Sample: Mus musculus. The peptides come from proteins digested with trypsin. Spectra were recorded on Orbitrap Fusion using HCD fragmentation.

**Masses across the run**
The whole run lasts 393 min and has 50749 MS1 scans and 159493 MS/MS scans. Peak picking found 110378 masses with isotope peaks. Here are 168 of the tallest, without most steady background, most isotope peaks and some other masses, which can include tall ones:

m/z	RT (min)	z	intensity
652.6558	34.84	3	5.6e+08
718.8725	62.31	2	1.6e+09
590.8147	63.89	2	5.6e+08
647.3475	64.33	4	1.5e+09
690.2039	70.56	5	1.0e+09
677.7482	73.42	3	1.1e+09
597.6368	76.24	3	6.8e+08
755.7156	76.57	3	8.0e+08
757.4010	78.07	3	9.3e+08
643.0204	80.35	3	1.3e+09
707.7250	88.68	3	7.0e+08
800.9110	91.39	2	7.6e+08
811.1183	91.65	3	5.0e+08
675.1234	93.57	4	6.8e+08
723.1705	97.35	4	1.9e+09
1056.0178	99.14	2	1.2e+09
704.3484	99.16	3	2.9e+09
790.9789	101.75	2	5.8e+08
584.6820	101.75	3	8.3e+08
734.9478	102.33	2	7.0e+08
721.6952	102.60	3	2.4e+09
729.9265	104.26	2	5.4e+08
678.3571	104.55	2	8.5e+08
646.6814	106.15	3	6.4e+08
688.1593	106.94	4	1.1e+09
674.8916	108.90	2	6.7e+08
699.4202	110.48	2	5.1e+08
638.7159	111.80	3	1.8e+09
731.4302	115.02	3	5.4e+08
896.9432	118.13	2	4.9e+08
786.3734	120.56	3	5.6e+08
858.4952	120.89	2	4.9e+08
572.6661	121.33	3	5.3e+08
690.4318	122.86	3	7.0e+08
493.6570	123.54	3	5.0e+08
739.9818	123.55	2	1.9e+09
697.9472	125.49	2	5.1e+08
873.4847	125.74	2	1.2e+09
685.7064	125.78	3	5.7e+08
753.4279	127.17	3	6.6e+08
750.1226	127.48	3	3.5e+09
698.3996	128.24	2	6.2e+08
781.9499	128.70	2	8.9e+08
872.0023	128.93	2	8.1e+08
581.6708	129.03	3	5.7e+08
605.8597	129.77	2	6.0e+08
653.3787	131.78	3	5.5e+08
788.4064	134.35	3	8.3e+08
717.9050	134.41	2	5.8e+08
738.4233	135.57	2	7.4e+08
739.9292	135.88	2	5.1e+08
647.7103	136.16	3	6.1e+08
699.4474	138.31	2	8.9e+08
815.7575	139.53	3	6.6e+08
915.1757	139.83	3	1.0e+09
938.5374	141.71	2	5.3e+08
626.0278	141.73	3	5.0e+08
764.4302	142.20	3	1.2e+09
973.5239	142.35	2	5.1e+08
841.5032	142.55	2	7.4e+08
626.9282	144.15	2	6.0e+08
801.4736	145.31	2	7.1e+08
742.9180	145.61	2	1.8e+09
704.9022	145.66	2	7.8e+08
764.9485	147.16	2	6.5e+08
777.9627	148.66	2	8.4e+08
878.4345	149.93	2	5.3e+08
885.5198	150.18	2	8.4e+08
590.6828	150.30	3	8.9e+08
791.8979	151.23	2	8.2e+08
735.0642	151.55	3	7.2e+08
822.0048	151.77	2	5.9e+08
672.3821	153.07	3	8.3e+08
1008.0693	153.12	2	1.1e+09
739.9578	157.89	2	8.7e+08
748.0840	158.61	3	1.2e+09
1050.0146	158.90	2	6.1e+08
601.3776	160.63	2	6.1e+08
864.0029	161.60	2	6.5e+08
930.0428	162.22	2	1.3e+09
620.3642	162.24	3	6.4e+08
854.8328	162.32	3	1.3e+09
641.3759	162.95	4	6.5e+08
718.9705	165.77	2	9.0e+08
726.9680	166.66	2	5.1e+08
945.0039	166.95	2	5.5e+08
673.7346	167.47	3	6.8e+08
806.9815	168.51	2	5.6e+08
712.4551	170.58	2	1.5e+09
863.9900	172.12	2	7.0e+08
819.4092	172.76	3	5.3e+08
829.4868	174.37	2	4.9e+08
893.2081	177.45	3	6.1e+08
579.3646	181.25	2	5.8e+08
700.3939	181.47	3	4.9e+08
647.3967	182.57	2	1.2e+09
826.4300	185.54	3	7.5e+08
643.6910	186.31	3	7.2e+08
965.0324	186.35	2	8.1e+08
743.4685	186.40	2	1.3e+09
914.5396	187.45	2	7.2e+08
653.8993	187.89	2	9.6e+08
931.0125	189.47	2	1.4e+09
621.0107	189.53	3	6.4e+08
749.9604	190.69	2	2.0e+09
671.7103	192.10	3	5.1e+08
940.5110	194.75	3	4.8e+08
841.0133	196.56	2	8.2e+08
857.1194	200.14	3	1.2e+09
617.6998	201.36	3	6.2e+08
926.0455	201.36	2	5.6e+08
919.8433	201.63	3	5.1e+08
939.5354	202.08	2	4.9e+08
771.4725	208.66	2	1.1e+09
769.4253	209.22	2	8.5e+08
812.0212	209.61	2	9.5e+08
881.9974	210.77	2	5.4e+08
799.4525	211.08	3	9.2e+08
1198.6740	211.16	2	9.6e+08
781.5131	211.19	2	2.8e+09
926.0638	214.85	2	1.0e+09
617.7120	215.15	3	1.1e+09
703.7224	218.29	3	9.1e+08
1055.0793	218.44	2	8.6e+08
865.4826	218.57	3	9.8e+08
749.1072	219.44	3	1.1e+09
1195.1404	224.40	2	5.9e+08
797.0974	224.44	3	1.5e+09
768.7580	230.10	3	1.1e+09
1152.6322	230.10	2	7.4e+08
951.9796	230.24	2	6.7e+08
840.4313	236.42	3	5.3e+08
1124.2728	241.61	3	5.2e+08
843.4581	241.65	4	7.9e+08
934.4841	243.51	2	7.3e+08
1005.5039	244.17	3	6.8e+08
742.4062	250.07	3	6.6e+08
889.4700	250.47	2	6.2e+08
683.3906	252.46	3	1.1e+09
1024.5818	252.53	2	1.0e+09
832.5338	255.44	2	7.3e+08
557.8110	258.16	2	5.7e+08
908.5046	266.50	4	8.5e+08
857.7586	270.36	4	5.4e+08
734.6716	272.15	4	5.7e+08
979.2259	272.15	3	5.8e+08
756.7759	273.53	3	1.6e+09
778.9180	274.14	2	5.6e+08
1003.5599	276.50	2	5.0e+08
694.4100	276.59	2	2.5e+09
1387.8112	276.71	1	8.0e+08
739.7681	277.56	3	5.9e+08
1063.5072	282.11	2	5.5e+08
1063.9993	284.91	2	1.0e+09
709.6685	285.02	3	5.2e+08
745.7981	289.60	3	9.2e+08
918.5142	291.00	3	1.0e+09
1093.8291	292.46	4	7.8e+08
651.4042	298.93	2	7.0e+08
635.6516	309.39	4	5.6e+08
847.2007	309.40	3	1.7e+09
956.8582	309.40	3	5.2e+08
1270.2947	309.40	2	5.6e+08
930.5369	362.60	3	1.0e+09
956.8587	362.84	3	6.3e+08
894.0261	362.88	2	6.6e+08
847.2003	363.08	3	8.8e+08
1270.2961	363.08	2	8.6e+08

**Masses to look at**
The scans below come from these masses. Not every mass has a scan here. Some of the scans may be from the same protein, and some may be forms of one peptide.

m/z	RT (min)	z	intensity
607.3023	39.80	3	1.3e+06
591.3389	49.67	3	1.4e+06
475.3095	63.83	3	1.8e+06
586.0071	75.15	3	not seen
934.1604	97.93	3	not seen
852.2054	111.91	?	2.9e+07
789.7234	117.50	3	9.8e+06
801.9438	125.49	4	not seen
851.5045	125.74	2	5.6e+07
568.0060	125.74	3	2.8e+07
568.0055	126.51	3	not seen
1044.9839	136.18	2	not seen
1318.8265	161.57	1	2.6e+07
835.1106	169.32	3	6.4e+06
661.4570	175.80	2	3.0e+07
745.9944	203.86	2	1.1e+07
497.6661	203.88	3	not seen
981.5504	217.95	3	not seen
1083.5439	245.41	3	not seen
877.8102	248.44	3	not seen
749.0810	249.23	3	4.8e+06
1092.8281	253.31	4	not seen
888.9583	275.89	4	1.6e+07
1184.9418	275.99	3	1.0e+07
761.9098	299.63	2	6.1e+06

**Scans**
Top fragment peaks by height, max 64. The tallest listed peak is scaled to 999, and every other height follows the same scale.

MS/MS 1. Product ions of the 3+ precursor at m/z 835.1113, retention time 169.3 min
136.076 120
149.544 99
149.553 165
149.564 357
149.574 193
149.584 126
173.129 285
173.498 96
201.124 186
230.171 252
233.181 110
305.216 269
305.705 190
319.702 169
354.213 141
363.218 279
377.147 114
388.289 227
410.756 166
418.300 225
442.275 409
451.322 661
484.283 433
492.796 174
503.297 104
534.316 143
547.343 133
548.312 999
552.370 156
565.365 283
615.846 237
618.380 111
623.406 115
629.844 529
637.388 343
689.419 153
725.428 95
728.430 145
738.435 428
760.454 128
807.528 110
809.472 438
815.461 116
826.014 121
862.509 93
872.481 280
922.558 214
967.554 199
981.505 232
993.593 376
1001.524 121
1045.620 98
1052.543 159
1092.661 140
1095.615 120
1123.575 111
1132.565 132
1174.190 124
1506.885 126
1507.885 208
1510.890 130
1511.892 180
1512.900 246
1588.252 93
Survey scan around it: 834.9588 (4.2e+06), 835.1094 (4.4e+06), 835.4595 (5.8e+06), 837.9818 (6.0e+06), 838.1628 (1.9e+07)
Explained peaks:
136.076  immonium Y
305.216  whole tag
319.702  b3++
354.213  b4-H2O++
363.218  b4++
410.756  b5-H2O++
442.275  b1
451.322  y1
484.283  b6++
548.312  b7++
565.365  y2
629.844  b8++
725.428  b4
728.430  y3
815.461  y4
872.481  y5
967.554  b6
1001.524  y6
1095.615  b7
1132.565  y7
Leading candidate: (tmtpro)-HPVSLEQYLMEGSYNK(tmtpro) (near certain, 99%)

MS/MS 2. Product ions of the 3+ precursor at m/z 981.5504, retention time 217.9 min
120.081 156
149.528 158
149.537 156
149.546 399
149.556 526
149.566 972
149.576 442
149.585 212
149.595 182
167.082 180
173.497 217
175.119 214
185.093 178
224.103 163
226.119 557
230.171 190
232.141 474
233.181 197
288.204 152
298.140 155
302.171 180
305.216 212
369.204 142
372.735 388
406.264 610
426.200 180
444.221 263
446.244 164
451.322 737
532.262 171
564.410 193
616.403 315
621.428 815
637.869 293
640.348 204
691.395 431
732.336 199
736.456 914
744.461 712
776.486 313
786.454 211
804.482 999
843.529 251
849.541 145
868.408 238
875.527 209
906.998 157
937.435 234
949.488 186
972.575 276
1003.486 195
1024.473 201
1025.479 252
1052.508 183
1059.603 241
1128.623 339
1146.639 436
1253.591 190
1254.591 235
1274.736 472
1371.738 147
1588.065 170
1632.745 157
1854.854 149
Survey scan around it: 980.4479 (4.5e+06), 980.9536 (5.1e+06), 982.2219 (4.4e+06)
Explained peaks:
298.140  int PAE
305.216  whole tag
406.264  b1
426.200  int PAEQ
451.322  y1
564.410  y2
616.403  b3
621.428  y3
637.869  y9++
736.456  y4
744.461  b4
786.454  y12++
843.529  b5
849.541  y5
972.575  b6
1059.603  b7
1128.623  b8-H2O
1146.639  b8
1274.736  y9
Leading candidate: (tmtpro)-TPIQVESSPQPSLPAEQLN(deam)GLK(tmtpro) (near certain, 99%)

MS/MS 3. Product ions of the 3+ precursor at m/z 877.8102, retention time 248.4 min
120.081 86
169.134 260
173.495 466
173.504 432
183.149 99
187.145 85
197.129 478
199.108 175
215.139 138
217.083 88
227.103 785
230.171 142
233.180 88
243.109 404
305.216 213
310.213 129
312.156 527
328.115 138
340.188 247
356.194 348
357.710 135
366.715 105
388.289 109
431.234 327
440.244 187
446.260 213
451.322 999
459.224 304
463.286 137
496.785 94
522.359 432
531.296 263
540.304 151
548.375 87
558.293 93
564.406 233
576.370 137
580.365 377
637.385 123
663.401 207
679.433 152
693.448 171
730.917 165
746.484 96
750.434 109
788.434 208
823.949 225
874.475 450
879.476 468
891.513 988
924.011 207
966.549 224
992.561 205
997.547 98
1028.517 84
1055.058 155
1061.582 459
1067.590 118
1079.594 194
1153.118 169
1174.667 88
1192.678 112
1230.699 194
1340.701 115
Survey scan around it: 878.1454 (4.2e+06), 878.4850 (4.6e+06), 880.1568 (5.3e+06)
Explained peaks:
305.216  whole tag
446.260  y5-H2O++
451.322  y1
463.286  b2
548.375  a3
576.370  b3
580.365  y2
663.401  b4
693.448  y3
750.434  b5
879.476  b6
891.513  y5-H2O
966.549  y6
992.561  b7
1061.582  b8-H2O
1067.590  y7
1079.594  b8
1174.667  b9-H2O
1192.678  b9
1340.701  y10
Leading candidate: (tmtpro)-SALSSELSLVGDTTGDTLEK(tmtpro) (near certain, 99%)

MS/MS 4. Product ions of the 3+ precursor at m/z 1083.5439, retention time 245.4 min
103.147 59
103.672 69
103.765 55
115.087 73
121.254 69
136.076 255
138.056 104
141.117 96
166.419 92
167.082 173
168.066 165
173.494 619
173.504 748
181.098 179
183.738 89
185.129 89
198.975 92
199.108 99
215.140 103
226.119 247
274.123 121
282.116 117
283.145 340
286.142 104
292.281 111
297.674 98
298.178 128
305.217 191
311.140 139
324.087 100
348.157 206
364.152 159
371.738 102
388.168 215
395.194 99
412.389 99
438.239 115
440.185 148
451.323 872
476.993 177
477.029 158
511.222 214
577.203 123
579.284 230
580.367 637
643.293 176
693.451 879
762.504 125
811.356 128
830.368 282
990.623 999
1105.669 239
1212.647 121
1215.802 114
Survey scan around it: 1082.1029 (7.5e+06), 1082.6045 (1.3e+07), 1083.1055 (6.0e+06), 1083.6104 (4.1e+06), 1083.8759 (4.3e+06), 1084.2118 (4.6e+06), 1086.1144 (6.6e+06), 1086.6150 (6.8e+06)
Explained peaks:
136.076  immonium Y
283.145  a2
298.178  int PTV
305.217  whole tag
311.140  b2
348.157  int FEA
364.152  int EAY
388.168  int C(cam)LN
440.185  b3
451.323  y1
511.222  b4
580.367  y2
643.293  int PSAC(cam)LN
693.451  y3
990.623  y6
Leading candidate: YFEAYLPQGTASSSNPSAC(cam)LNPTVLEK(tmtpro) (very likely, 90%)

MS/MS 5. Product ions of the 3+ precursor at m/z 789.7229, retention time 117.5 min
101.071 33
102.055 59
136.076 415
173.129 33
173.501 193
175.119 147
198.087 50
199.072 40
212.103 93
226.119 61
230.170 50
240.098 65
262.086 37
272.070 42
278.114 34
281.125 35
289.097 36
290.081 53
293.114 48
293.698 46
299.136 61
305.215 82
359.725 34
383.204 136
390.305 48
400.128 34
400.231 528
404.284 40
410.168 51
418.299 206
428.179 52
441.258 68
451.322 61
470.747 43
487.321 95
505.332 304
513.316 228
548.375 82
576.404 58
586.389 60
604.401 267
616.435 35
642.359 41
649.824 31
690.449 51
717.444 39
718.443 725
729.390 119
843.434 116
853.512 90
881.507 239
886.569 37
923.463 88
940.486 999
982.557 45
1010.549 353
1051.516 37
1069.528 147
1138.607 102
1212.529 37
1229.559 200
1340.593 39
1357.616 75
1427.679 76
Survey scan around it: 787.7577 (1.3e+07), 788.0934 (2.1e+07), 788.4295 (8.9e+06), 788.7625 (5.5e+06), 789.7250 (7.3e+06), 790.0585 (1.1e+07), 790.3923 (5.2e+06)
Explained peaks:
101.071  immonium Q
102.055  immonium E
136.076  immonium Y
175.119  y1
212.103  int PN
226.119  int PQ
262.086  int C(cam)E-CO
272.070  int C(cam)E-H2O
278.114  int NY
281.125  int PNS-H2O
289.097  int QC(cam)
290.081  int C(cam)E
293.114  int YE
299.136  int PNS
305.215  whole tag
383.204  y3-NH3
390.305  a1
400.231  y3
418.299  b1
428.179  int EPNS
470.747  y8++
487.321  b2-H2O
505.332  b2
513.316  y4
576.404  a3
586.389  b3-H2O
604.401  b3
642.359  y5
690.449  a4
718.443  b4
729.390  y6
843.434  y7
853.512  a5
881.507  b5
923.463  y8-NH3
940.486  y8
982.557  a6
1010.549  b6
1051.516  y9-H2O
1069.528  y9
1138.607  b7
1212.529  y10-NH3
1229.559  y10
1340.593  y11-NH3
1357.616  y11
1427.679  b9
Leading candidate: (tmtpro)-LSVNYEQC(cam)EPNSELPQR (near certain, 99%)

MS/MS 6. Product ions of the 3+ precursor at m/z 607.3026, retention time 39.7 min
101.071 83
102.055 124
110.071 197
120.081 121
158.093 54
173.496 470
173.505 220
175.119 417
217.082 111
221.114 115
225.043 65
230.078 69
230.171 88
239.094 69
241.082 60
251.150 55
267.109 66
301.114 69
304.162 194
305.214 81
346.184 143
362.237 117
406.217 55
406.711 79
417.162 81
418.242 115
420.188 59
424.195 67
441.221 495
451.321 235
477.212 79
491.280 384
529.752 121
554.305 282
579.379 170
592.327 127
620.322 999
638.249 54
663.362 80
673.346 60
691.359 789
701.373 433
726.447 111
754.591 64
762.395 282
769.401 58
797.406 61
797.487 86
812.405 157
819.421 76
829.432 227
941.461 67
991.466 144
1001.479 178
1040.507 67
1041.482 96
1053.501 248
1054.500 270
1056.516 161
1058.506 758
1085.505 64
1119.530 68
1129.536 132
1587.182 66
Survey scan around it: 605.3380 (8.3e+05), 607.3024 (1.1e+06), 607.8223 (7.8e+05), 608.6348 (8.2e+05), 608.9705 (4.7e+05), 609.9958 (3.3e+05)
Explained peaks:
101.071  immonium Q
102.055  immonium E
110.071  immonium H
120.081  immonium F
158.093  y1-NH3
175.119  y1
221.114  y3++
230.078  int GGD
251.150  int IH
267.109  int HE
301.114  int GDQ
304.162  y2
305.214  whole tag
362.237  b1
406.217  y6-H2O++
406.711  y6-NH3++
424.195  y3-NH3
441.221  y3
491.280  b2
529.752  y9++
554.305  y4
592.327  a3
620.322  b3
663.362  a4
673.346  b4-H2O
691.359  b4
701.373  y5
762.395  b5
812.405  y6-NH3
819.421  b6
829.432  y6
991.466  b8
1001.479  y8
1041.482  y9-NH3
1058.506  y9
1119.530  b9
1129.536  y10
Leading candidate: (tmtpro)-GEEAAGGDQFIHER (near certain, 99%)

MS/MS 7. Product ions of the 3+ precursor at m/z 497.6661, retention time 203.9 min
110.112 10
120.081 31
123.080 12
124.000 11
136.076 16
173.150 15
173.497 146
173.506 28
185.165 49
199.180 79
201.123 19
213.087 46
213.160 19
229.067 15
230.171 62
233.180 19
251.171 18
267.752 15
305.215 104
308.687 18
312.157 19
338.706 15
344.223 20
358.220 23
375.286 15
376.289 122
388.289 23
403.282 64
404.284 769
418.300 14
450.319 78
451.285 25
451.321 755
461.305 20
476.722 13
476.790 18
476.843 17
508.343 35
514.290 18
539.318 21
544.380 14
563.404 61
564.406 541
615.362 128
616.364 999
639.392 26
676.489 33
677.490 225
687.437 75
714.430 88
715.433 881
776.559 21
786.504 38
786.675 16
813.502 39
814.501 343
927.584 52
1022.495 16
Explained peaks:
185.165  int VL-CO
213.087  int PD
213.160  int VL
305.215  whole tag
312.157  int PDV
376.289  a1
404.284  b1
451.321  y1
564.406  y2
616.364  b3
677.490  y3
687.437  a4
715.433  b4
776.559  y4
786.504  a5
814.501  b5
927.584  b6
Leading candidate: (tmtpro)-VPDVVLIK(tmtpro) (near certain, 99%)

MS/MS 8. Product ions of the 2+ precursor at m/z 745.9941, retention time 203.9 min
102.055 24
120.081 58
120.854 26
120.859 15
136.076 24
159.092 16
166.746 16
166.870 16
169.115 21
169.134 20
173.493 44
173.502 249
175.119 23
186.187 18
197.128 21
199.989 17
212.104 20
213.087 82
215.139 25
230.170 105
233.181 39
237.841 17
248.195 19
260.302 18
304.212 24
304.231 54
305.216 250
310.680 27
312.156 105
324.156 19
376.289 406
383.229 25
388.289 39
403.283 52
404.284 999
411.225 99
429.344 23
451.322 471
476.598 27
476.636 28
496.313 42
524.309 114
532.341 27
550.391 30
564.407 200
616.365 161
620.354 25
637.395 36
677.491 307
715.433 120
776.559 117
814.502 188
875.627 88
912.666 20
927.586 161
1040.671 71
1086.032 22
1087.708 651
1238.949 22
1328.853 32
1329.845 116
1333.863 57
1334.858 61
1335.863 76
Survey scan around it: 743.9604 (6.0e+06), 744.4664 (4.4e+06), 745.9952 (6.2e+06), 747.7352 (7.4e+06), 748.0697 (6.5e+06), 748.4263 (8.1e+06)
The same neutral mass as scan 7, in a different charge state and at about the same time. The peaks in common include scan 7's b3, b4, b5, b6, y1, y2, y3 and y4.
Explained peaks:
213.087  int PD
305.216  whole tag
312.156  int PDV
376.289  a1
404.284  b1
411.225  int PDVV
451.322  y1
524.309  int PDVVL
564.407  y2
616.365  b3
637.395  int PDVVLI
677.491  y3
715.433  b4
776.559  y4
814.502  b5
875.627  y5
927.586  b6
1040.671  b7
1087.708  y7
Leading candidate: (tmtpro)-VPDVVLIK(tmtpro) (near certain, 99%)

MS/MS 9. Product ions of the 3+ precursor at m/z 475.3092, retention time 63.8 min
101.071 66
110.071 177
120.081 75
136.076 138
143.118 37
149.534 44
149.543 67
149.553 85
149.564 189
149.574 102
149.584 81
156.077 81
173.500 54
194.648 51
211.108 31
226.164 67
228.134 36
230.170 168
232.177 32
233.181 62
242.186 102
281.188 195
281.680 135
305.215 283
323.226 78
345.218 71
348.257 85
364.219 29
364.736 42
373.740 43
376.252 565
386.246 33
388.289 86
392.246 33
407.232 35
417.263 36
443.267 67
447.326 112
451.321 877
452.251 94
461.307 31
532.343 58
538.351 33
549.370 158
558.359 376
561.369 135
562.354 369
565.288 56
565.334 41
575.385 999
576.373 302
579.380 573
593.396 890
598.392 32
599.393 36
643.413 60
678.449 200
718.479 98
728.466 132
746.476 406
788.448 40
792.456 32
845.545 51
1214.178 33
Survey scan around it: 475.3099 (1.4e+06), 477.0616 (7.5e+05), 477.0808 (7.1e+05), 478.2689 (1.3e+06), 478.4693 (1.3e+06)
Explained peaks:
101.071  immonium Q
226.164  y1++
281.680  y2-NH3++
305.215  whole tag
348.257  a1
376.252  b1
447.326  a2
451.321  y1
561.369  y2-H2O
562.354  b3
579.380  y2
678.449  y3
718.479  a5
728.466  b5-H2O
746.476  b5
845.545  b6
Leading candidate: (tmtpro)-AVSAIVQK(tmtpro) (toss-up, 55%) or (tmtpro)-IISQVQK(tmtpro) (toss-up, 40%)

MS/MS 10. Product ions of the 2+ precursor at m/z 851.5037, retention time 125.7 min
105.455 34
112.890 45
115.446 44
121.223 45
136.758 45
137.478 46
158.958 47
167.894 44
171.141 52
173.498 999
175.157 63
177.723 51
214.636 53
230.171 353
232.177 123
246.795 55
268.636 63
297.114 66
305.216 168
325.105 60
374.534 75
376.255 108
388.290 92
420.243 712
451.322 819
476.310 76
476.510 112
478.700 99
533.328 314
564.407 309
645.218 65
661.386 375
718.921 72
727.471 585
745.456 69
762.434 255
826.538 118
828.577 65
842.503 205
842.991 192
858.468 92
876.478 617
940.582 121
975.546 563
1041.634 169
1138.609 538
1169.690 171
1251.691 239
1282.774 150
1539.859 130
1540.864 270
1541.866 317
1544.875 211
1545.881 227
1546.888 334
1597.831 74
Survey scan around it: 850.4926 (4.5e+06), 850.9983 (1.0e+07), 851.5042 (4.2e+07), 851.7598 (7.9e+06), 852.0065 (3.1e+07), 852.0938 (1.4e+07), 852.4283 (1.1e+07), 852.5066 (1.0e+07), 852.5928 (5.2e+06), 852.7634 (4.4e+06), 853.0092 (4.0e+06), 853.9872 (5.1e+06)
Explained peaks:
305.216  whole tag
420.243  b1
451.322  y1
533.328  b2
564.407  y2
661.386  b3
727.471  y3
762.434  b4
826.538  y4
842.503  precursor-H2O++
842.991  precursor-NH3++
858.468  b5-H2O
876.478  b5
940.582  y5
975.546  b6
1041.634  y6
1138.609  b7
1169.690  y7
1251.691  b8
1282.774  y8
Leading candidate: (tmtpro)-DIQTNVYIK(tmtpro) (near certain, 99%)

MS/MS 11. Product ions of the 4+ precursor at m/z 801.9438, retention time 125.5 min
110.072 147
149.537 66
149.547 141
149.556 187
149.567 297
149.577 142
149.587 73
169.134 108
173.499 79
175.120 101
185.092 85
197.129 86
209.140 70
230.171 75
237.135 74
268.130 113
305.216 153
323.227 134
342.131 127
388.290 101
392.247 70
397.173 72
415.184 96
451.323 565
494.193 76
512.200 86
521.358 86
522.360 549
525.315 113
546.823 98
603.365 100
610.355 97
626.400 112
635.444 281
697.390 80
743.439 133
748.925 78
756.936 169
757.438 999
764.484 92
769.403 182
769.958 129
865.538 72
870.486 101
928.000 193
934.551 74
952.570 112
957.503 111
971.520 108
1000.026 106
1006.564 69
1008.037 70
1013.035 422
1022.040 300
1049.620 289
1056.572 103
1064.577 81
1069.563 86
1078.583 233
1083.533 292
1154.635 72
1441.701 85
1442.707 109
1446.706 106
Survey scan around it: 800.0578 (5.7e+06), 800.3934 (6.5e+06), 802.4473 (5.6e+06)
Explained peaks:
185.092  int PS
305.216  whole tag
342.131  int PED
392.247  b1
415.184  int PSTE
451.323  y1
522.360  y2
525.315  y7++
610.355  b3
635.444  y3
697.390  b4
748.925  b8-NH3++
757.438  b8++
764.484  y4
865.538  y5
870.486  b10++
928.000  b11++
934.551  y6-H2O
952.570  y6
971.520  b12++
1013.035  b13-H2O++
1022.040  b13++
1049.620  y7
1078.583  b14++
Leading candidate: (tmtpro)-SFASQQQK(tmtpro)PEDSTIPSTELAK(tmtpro) (near certain, 99%)

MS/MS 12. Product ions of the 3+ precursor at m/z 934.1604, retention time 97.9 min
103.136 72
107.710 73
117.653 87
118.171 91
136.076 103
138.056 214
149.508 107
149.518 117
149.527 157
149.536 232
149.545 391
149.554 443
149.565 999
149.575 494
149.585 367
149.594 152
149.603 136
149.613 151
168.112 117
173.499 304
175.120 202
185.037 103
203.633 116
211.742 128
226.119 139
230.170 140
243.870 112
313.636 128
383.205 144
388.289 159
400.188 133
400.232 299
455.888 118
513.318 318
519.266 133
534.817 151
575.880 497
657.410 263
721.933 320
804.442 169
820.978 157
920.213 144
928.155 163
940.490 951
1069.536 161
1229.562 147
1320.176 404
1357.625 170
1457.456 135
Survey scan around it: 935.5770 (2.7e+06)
Explained peaks:
136.076  immonium Y
175.120  y1
383.205  y3-NH3
400.232  y3
513.318  y4
575.880  b5++
657.410  b6++
721.933  b7++
928.155  precursor-NH3+++
940.490  y8
1069.536  y9
1229.562  y10
1357.625  y11
Leading candidate: (tmtpro)-K(tmtpro)LSVNYEQC(cam)EPNSELPQR via the M+1 peak (near certain, 99%)

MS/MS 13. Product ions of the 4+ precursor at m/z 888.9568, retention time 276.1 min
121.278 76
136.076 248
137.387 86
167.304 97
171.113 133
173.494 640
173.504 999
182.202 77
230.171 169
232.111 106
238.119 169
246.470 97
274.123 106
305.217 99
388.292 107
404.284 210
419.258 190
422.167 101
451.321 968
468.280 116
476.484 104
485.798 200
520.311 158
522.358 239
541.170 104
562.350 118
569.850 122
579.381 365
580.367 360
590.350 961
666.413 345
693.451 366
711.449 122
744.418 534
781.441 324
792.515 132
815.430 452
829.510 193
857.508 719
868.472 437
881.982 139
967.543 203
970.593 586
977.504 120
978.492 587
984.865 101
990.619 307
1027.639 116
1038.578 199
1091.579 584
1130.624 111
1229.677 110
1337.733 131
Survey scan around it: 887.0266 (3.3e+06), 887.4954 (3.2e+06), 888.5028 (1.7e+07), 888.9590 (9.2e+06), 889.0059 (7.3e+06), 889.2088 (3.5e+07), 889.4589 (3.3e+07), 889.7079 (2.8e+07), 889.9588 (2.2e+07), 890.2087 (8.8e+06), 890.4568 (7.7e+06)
Against scan 4, this peptide measures about 304.19 Da heavier. The peaks in common include that scan's y1, y2, y3 and y6.
Explained peaks:
136.076  immonium Y
305.217  whole tag
451.321  y1
468.280  b1
562.350  y2-H2O
580.367  y2
693.451  y3
792.515  y4
815.430  b4
978.492  b5
990.619  y6
1091.579  b6
Leading candidate: (tmtpro)-YFEAYLPQGTASSSNPSAC(cam)LNPTVLEK(tmtpro) (very likely, 90%)
Looks chimeric with: (tmtpro)-VGEPGILC(cam)VDC(cam)SEAGPGTLGLEAVSDSGAK(tmtpro)/4 at m/z 889.21, with y2 522.358, y3 579.381, b3 590.350, y4 666.413, y5 781.441, b6 857.508, y6 868.472, y7 967.543, b7 970.593, y8 1038.578, b8 1130.624, y11 1337.733

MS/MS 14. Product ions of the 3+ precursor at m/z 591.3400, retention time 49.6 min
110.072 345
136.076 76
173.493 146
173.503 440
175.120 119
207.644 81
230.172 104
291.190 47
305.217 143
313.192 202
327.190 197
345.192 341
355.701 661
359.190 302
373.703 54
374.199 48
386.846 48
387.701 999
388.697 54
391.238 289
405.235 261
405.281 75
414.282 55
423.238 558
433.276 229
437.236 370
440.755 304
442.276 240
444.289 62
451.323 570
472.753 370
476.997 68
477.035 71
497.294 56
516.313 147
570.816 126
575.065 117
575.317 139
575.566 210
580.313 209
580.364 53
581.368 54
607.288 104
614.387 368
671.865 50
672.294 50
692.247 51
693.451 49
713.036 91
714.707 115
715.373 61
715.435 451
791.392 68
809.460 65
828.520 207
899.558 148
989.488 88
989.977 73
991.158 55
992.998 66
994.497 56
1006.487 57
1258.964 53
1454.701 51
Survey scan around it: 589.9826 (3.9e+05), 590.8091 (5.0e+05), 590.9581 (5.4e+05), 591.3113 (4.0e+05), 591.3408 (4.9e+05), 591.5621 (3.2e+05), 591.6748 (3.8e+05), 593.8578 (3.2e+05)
Explained peaks:
110.072  immonium H
136.076  immonium Y
305.217  whole tag
359.190  b3++
387.701  b4++
405.281  a1
433.276  b1
437.236  b5++
451.323  y1
472.753  b6++
516.313  b2-CH4SO
570.816  b8-H2O++
580.313  b2
614.387  y2
715.435  y3
809.460  b5-CH4SO
828.520  y4
899.558  y5
Leading candidate: (tmtpro)-QM(ox)HGVAITYK(tmtpro) (near certain, 99%)

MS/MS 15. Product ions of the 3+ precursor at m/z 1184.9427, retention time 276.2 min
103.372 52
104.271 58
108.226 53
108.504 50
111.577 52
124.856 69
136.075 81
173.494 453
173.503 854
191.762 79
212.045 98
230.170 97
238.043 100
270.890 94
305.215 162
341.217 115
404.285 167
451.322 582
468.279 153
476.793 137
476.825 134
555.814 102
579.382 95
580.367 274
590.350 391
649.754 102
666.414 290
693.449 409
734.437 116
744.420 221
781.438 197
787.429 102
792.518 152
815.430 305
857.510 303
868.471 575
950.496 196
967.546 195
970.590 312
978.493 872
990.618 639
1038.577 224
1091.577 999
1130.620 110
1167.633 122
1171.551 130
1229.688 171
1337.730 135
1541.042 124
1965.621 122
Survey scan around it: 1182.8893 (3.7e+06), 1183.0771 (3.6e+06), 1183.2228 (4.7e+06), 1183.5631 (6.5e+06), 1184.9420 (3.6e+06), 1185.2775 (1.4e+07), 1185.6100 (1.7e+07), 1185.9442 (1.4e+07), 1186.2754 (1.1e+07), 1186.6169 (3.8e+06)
The same neutral mass as scan 13, in a different charge state and at about the same time. Shared peaks include that scan's b4, b5, b6, y1, y2, y3, y4 and y6.
Explained peaks:
136.075  immonium Y
305.215  whole tag
451.322  y1
468.279  b1
580.367  y2
693.449  y3
787.429  a4
792.518  y4
815.430  b4
950.496  a5
978.493  b5
990.618  y6
1091.577  b6
Leading candidate: (tmtpro)-YFEAYLPQGTASSSNPSAC(cam)LNPTVLEK(tmtpro) (very likely, 90%)
Looks chimeric with: (tmtpro)-VGEPGILC(cam)VDC(cam)SEAGPGTLGLEAVSDSGAK(tmtpro)/3 at m/z 1185.28, with y3 579.382, b3 590.350, y4 666.414, b5 744.420, y5 781.438, b6 857.510, y6 868.471, y7 967.546, b7 970.590, y8 1038.577, b8 1130.620, b9 1229.688, y11 1337.730

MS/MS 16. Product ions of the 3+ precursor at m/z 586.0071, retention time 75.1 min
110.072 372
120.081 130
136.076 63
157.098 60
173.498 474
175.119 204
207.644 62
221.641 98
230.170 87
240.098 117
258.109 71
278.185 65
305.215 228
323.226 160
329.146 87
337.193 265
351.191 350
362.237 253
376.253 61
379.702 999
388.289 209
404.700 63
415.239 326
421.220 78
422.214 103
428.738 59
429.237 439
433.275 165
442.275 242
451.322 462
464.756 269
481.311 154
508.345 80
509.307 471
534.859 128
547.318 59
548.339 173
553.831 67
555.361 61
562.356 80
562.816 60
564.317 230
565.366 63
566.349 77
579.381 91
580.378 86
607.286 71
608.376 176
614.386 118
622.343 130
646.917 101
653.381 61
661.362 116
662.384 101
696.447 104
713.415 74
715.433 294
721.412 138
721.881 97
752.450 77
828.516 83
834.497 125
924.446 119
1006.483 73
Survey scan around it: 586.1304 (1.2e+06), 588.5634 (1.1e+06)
Relative to scan 14, the neutral mass is about 16.00 Da lighter. The peaks in common include scan 14's b1, y1, y2, y3 and y4. Shifted by that mass, divided by the ion's charge: scan 14's b2 to 564.317, b3++ to 351.191, b4++ to 379.702, b5++ to 429.237, b6++ to 464.756.
Explained peaks:
110.072  immonium H
136.076  immonium Y
305.215  whole tag
351.191  b3++
379.702  b4++
429.237  b5++
433.275  b1
451.322  y1
464.756  b6++
562.816  b8-H2O++
564.317  b2
614.386  y2
715.433  y3
828.516  y4
Leading candidate: (tmtpro)-QMHGVAITYK(tmtpro) (near certain, 99%)

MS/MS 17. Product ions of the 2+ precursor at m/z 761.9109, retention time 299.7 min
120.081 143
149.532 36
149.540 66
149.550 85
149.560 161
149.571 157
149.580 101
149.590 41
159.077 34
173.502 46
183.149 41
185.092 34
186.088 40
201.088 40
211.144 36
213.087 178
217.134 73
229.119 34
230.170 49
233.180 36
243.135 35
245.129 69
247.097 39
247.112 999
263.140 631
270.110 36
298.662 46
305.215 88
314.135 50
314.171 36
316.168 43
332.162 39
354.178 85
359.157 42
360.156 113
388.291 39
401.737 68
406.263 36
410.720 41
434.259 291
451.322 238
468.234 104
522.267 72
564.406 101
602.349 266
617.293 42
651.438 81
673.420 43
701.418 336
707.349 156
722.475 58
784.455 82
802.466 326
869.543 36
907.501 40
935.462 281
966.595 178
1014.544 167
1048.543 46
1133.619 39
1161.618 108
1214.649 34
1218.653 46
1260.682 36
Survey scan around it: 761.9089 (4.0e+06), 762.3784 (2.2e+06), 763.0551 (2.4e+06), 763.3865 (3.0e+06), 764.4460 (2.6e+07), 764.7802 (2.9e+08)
Explained peaks:
120.081  immonium F
245.129  y2-H2O
263.140  y2
305.215  whole tag
314.135  int TPD
360.156  int PDF
406.263  a1
434.259  b1
602.349  b3
673.420  a4
701.418  b4
784.455  b5-H2O
802.466  b5
1014.544  b7
1133.619  a8
1161.618  b8
1260.682  b9
Leading candidate: (tmtpro)-EPAVTPDFVPF (near certain, 99%)

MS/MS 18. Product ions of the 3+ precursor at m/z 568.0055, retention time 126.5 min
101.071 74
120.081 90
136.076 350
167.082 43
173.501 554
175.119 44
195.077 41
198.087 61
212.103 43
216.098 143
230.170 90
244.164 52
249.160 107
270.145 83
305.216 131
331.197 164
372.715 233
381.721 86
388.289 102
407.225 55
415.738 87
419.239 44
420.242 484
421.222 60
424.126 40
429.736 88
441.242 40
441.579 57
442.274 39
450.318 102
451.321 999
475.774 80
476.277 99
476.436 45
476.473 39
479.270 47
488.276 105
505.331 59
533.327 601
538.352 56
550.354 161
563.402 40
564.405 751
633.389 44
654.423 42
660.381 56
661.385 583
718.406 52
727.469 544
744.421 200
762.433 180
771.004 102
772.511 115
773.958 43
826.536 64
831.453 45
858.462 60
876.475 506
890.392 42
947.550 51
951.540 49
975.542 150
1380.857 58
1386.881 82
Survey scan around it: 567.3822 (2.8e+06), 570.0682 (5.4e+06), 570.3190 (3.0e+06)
Same neutral mass as scan 10, at another charge. Recurring here: that scan's b3, b4, b5, b6, y1, y2, y3 and y4.
Explained peaks:
101.071  immonium Q
136.076  immonium Y
198.087  int TN-H2O
216.098  int TN
305.216  whole tag
420.242  b1
451.321  y1
505.331  a2
533.327  b2
564.405  y2
633.389  a3
661.385  b3
727.469  y3
744.421  b4-H2O
762.433  b4
826.536  y4
858.462  b5-H2O
876.475  b5
947.550  a6
975.542  b6
Leading candidate: (tmtpro)-DIQTNVYIK(tmtpro) (near certain, 99%)

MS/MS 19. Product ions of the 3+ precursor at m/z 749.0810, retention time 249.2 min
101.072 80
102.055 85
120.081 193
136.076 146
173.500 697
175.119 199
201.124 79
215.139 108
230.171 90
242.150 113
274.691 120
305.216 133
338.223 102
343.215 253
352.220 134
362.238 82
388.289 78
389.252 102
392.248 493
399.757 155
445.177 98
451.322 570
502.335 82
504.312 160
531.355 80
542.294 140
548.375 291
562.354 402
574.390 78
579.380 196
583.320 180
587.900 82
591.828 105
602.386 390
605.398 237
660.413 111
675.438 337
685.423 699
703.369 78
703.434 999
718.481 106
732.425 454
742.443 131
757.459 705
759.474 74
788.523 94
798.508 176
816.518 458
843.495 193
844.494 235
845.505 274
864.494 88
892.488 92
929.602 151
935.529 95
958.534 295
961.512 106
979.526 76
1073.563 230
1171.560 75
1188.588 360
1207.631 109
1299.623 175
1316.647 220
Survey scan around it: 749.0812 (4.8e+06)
Explained peaks:
101.072  immonium Q
175.119  y1
215.139  int LT
242.150  int LQ
305.216  whole tag
389.252  y3
392.248  b1
502.335  y4
574.390  a3
602.386  b3
660.413  y6
685.423  b4-H2O
703.434  b4
757.459  y7
788.523  a5
798.508  b5-H2O
816.518  b5
844.494  y8
929.602  b6
958.534  y9
1073.563  y10
1171.560  y11-NH3
1188.588  y11
1299.623  y12-NH3
1316.647  y12
Leading candidate: (tmtpro)-SPLTILQDDNSPGTLTLR (near certain, 99%)
Looks chimeric with: (tmtpro)-GSLLGC(cam)SIDITSAADSEAVTYQK(tmtpro)/4 at m/z 749.39, with y1 451.322, b3 562.354, y2 579.380, b4 675.438, y3 742.443, y4 843.495, b6 892.488, b7 979.526, b9 1207.631

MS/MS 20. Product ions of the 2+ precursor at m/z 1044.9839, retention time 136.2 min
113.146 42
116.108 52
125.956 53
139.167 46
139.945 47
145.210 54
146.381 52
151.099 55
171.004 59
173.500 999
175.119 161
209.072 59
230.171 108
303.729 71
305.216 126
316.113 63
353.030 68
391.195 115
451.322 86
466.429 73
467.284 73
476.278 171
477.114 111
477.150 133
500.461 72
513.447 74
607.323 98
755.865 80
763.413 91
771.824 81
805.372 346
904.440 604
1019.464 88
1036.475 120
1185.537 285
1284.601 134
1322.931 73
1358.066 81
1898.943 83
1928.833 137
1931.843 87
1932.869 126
Explained peaks:
175.119  y1
305.216  whole tag
391.195  y3
476.278  b2
607.323  b3
763.413  b5
805.372  y7
904.440  y8
1019.464  y9
1036.475  precursor-NH3++
1185.537  b8
1284.601  b9
Leading candidate: (tmtpro)-GNMGVC(cam)FDVPTSESER (near certain, 99%)

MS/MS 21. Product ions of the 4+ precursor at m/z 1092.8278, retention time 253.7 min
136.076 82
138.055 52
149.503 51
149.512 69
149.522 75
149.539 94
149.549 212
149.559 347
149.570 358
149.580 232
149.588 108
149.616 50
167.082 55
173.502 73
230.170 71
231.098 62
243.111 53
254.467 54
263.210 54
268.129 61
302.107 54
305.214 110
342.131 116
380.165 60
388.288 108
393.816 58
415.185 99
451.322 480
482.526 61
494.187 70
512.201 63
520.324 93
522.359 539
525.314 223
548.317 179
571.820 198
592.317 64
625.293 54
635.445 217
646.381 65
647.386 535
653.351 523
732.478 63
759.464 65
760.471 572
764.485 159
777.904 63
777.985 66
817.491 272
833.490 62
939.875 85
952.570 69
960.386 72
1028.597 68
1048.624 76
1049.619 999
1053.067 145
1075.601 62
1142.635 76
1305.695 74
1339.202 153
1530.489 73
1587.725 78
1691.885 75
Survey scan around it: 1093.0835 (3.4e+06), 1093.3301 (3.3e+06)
Compared with scan 11, this peptide measures about 1163.54 Da heavier. Shared peaks include scan 11's y1, y2, y3, y4, y6, y7 and y7++. Shifted by that mass, divided by the ion's charge: that scan's b8++ to 1339.202 (b18++ here).
Explained peaks:
136.076  immonium Y
231.098  int TE
305.214  whole tag
342.131  int PED
415.185  int PSTE
451.322  y1
520.324  a2
522.359  y2
525.314  y7++
548.317  b2
635.445  y3
647.386  b3
732.478  a4
760.471  b4
764.485  y4
817.491  b5
952.570  y6
1028.597  b7
1049.619  y7
1142.635  b8
1305.695  b9
1339.202  b18++
Leading candidate: (tmtpro)-GWVLGPNNYYSFASQQQK(tmtpro)PEDSTIPSTELAK(tmtpro) (very likely, 90%)

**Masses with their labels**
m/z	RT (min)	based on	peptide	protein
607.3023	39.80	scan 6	(tmtpro)-GEEAAGGDQFIHER	Dnph1
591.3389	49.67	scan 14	(tmtpro)-QM(ox)HGVAITYK(tmtpro)	Eif2ak2
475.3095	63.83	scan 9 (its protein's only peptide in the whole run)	(tmtpro)-AVSAIVQK(tmtpro) (uncertain)	Nova2, if the peptide is right (rests on one peptide)
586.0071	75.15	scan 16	(tmtpro)-QMHGVAITYK(tmtpro)	Eif2ak2
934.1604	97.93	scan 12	(tmtpro)-K(tmtpro)LSVNYEQC(cam)EPNSELPQR via the M+1 peak	Eif2ak2
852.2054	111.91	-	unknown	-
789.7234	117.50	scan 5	(tmtpro)-LSVNYEQC(cam)EPNSELPQR	Eif2ak2
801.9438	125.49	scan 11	(tmtpro)-SFASQQQK(tmtpro)PEDSTIPSTELAK(tmtpro)	Psmd8
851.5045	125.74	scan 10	(tmtpro)-DIQTNVYIK(tmtpro)	Psmd8
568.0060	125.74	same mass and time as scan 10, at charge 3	(tmtpro)-DIQTNVYIK(tmtpro)	Psmd8
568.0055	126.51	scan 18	(tmtpro)-DIQTNVYIK(tmtpro)	Psmd8
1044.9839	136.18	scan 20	(tmtpro)-GNMGVC(cam)FDVPTSESER	Ddx50
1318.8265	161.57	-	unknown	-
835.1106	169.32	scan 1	(tmtpro)-HPVSLEQYLMEGSYNK(tmtpro)	Psmd8
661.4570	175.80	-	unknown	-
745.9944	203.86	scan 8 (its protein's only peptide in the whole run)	(tmtpro)-VPDVVLIK(tmtpro)	Nmd3 (rests on one peptide)
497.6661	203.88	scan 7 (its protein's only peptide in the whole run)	(tmtpro)-VPDVVLIK(tmtpro)	Nmd3 (rests on one peptide)
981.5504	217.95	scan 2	(tmtpro)-TPIQVESSPQPSLPAEQLN(deam)GLK(tmtpro)	Cdca3
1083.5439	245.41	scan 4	YFEAYLPQGTASSSNPSAC(cam)LNPTVLEK(tmtpro)	Dnph1
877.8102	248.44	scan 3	(tmtpro)-SALSSELSLVGDTTGDTLEK(tmtpro)	Crebbp
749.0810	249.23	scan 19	(tmtpro)-SPLTILQDDNSPGTLTLR	Cdca3
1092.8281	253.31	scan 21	(tmtpro)-GWVLGPNNYYSFASQQQK(tmtpro)PEDSTIPSTELAK(tmtpro)	Psmd8
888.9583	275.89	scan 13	(tmtpro)-YFEAYLPQGTASSSNPSAC(cam)LNPTVLEK(tmtpro)	Dnph1
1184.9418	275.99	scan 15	(tmtpro)-YFEAYLPQGTASSSNPSAC(cam)LNPTVLEK(tmtpro)	Dnph1
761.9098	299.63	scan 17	(tmtpro)-EPAVTPDFVPF	Kiaa2013

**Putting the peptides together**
- Scans 1, 10, 11, 18 and 21: 4 peptides of 26S proteasome non-ATPase regulatory subunit 8 (Psmd8, Q9CX56). These scans cover residues 222-246 and 310-340 of its 353 residues.
- Scans 2 and 19: 2 peptides of Cell division cycle-associated protein 3 (Cdca3, Q99M54). These scans cover residues 37-58 and 197-214 of its 266 residues.
- Scans 4, 6, 13 and 15: 2 peptides of 5-hydroxymethyl-dUMP N-hydrolase (Dnph1, Q80VJ3). These scans cover residues 55-68 and 146-172 of its 173 residues.
- Scans 5, 12, 14 and 16: 3 peptides of Interferon-induced, double-stranded RNA-activated protein kinase (Eif2ak2, Q03963). These scans cover residues 18-27 and 108-125 of its 515 residues.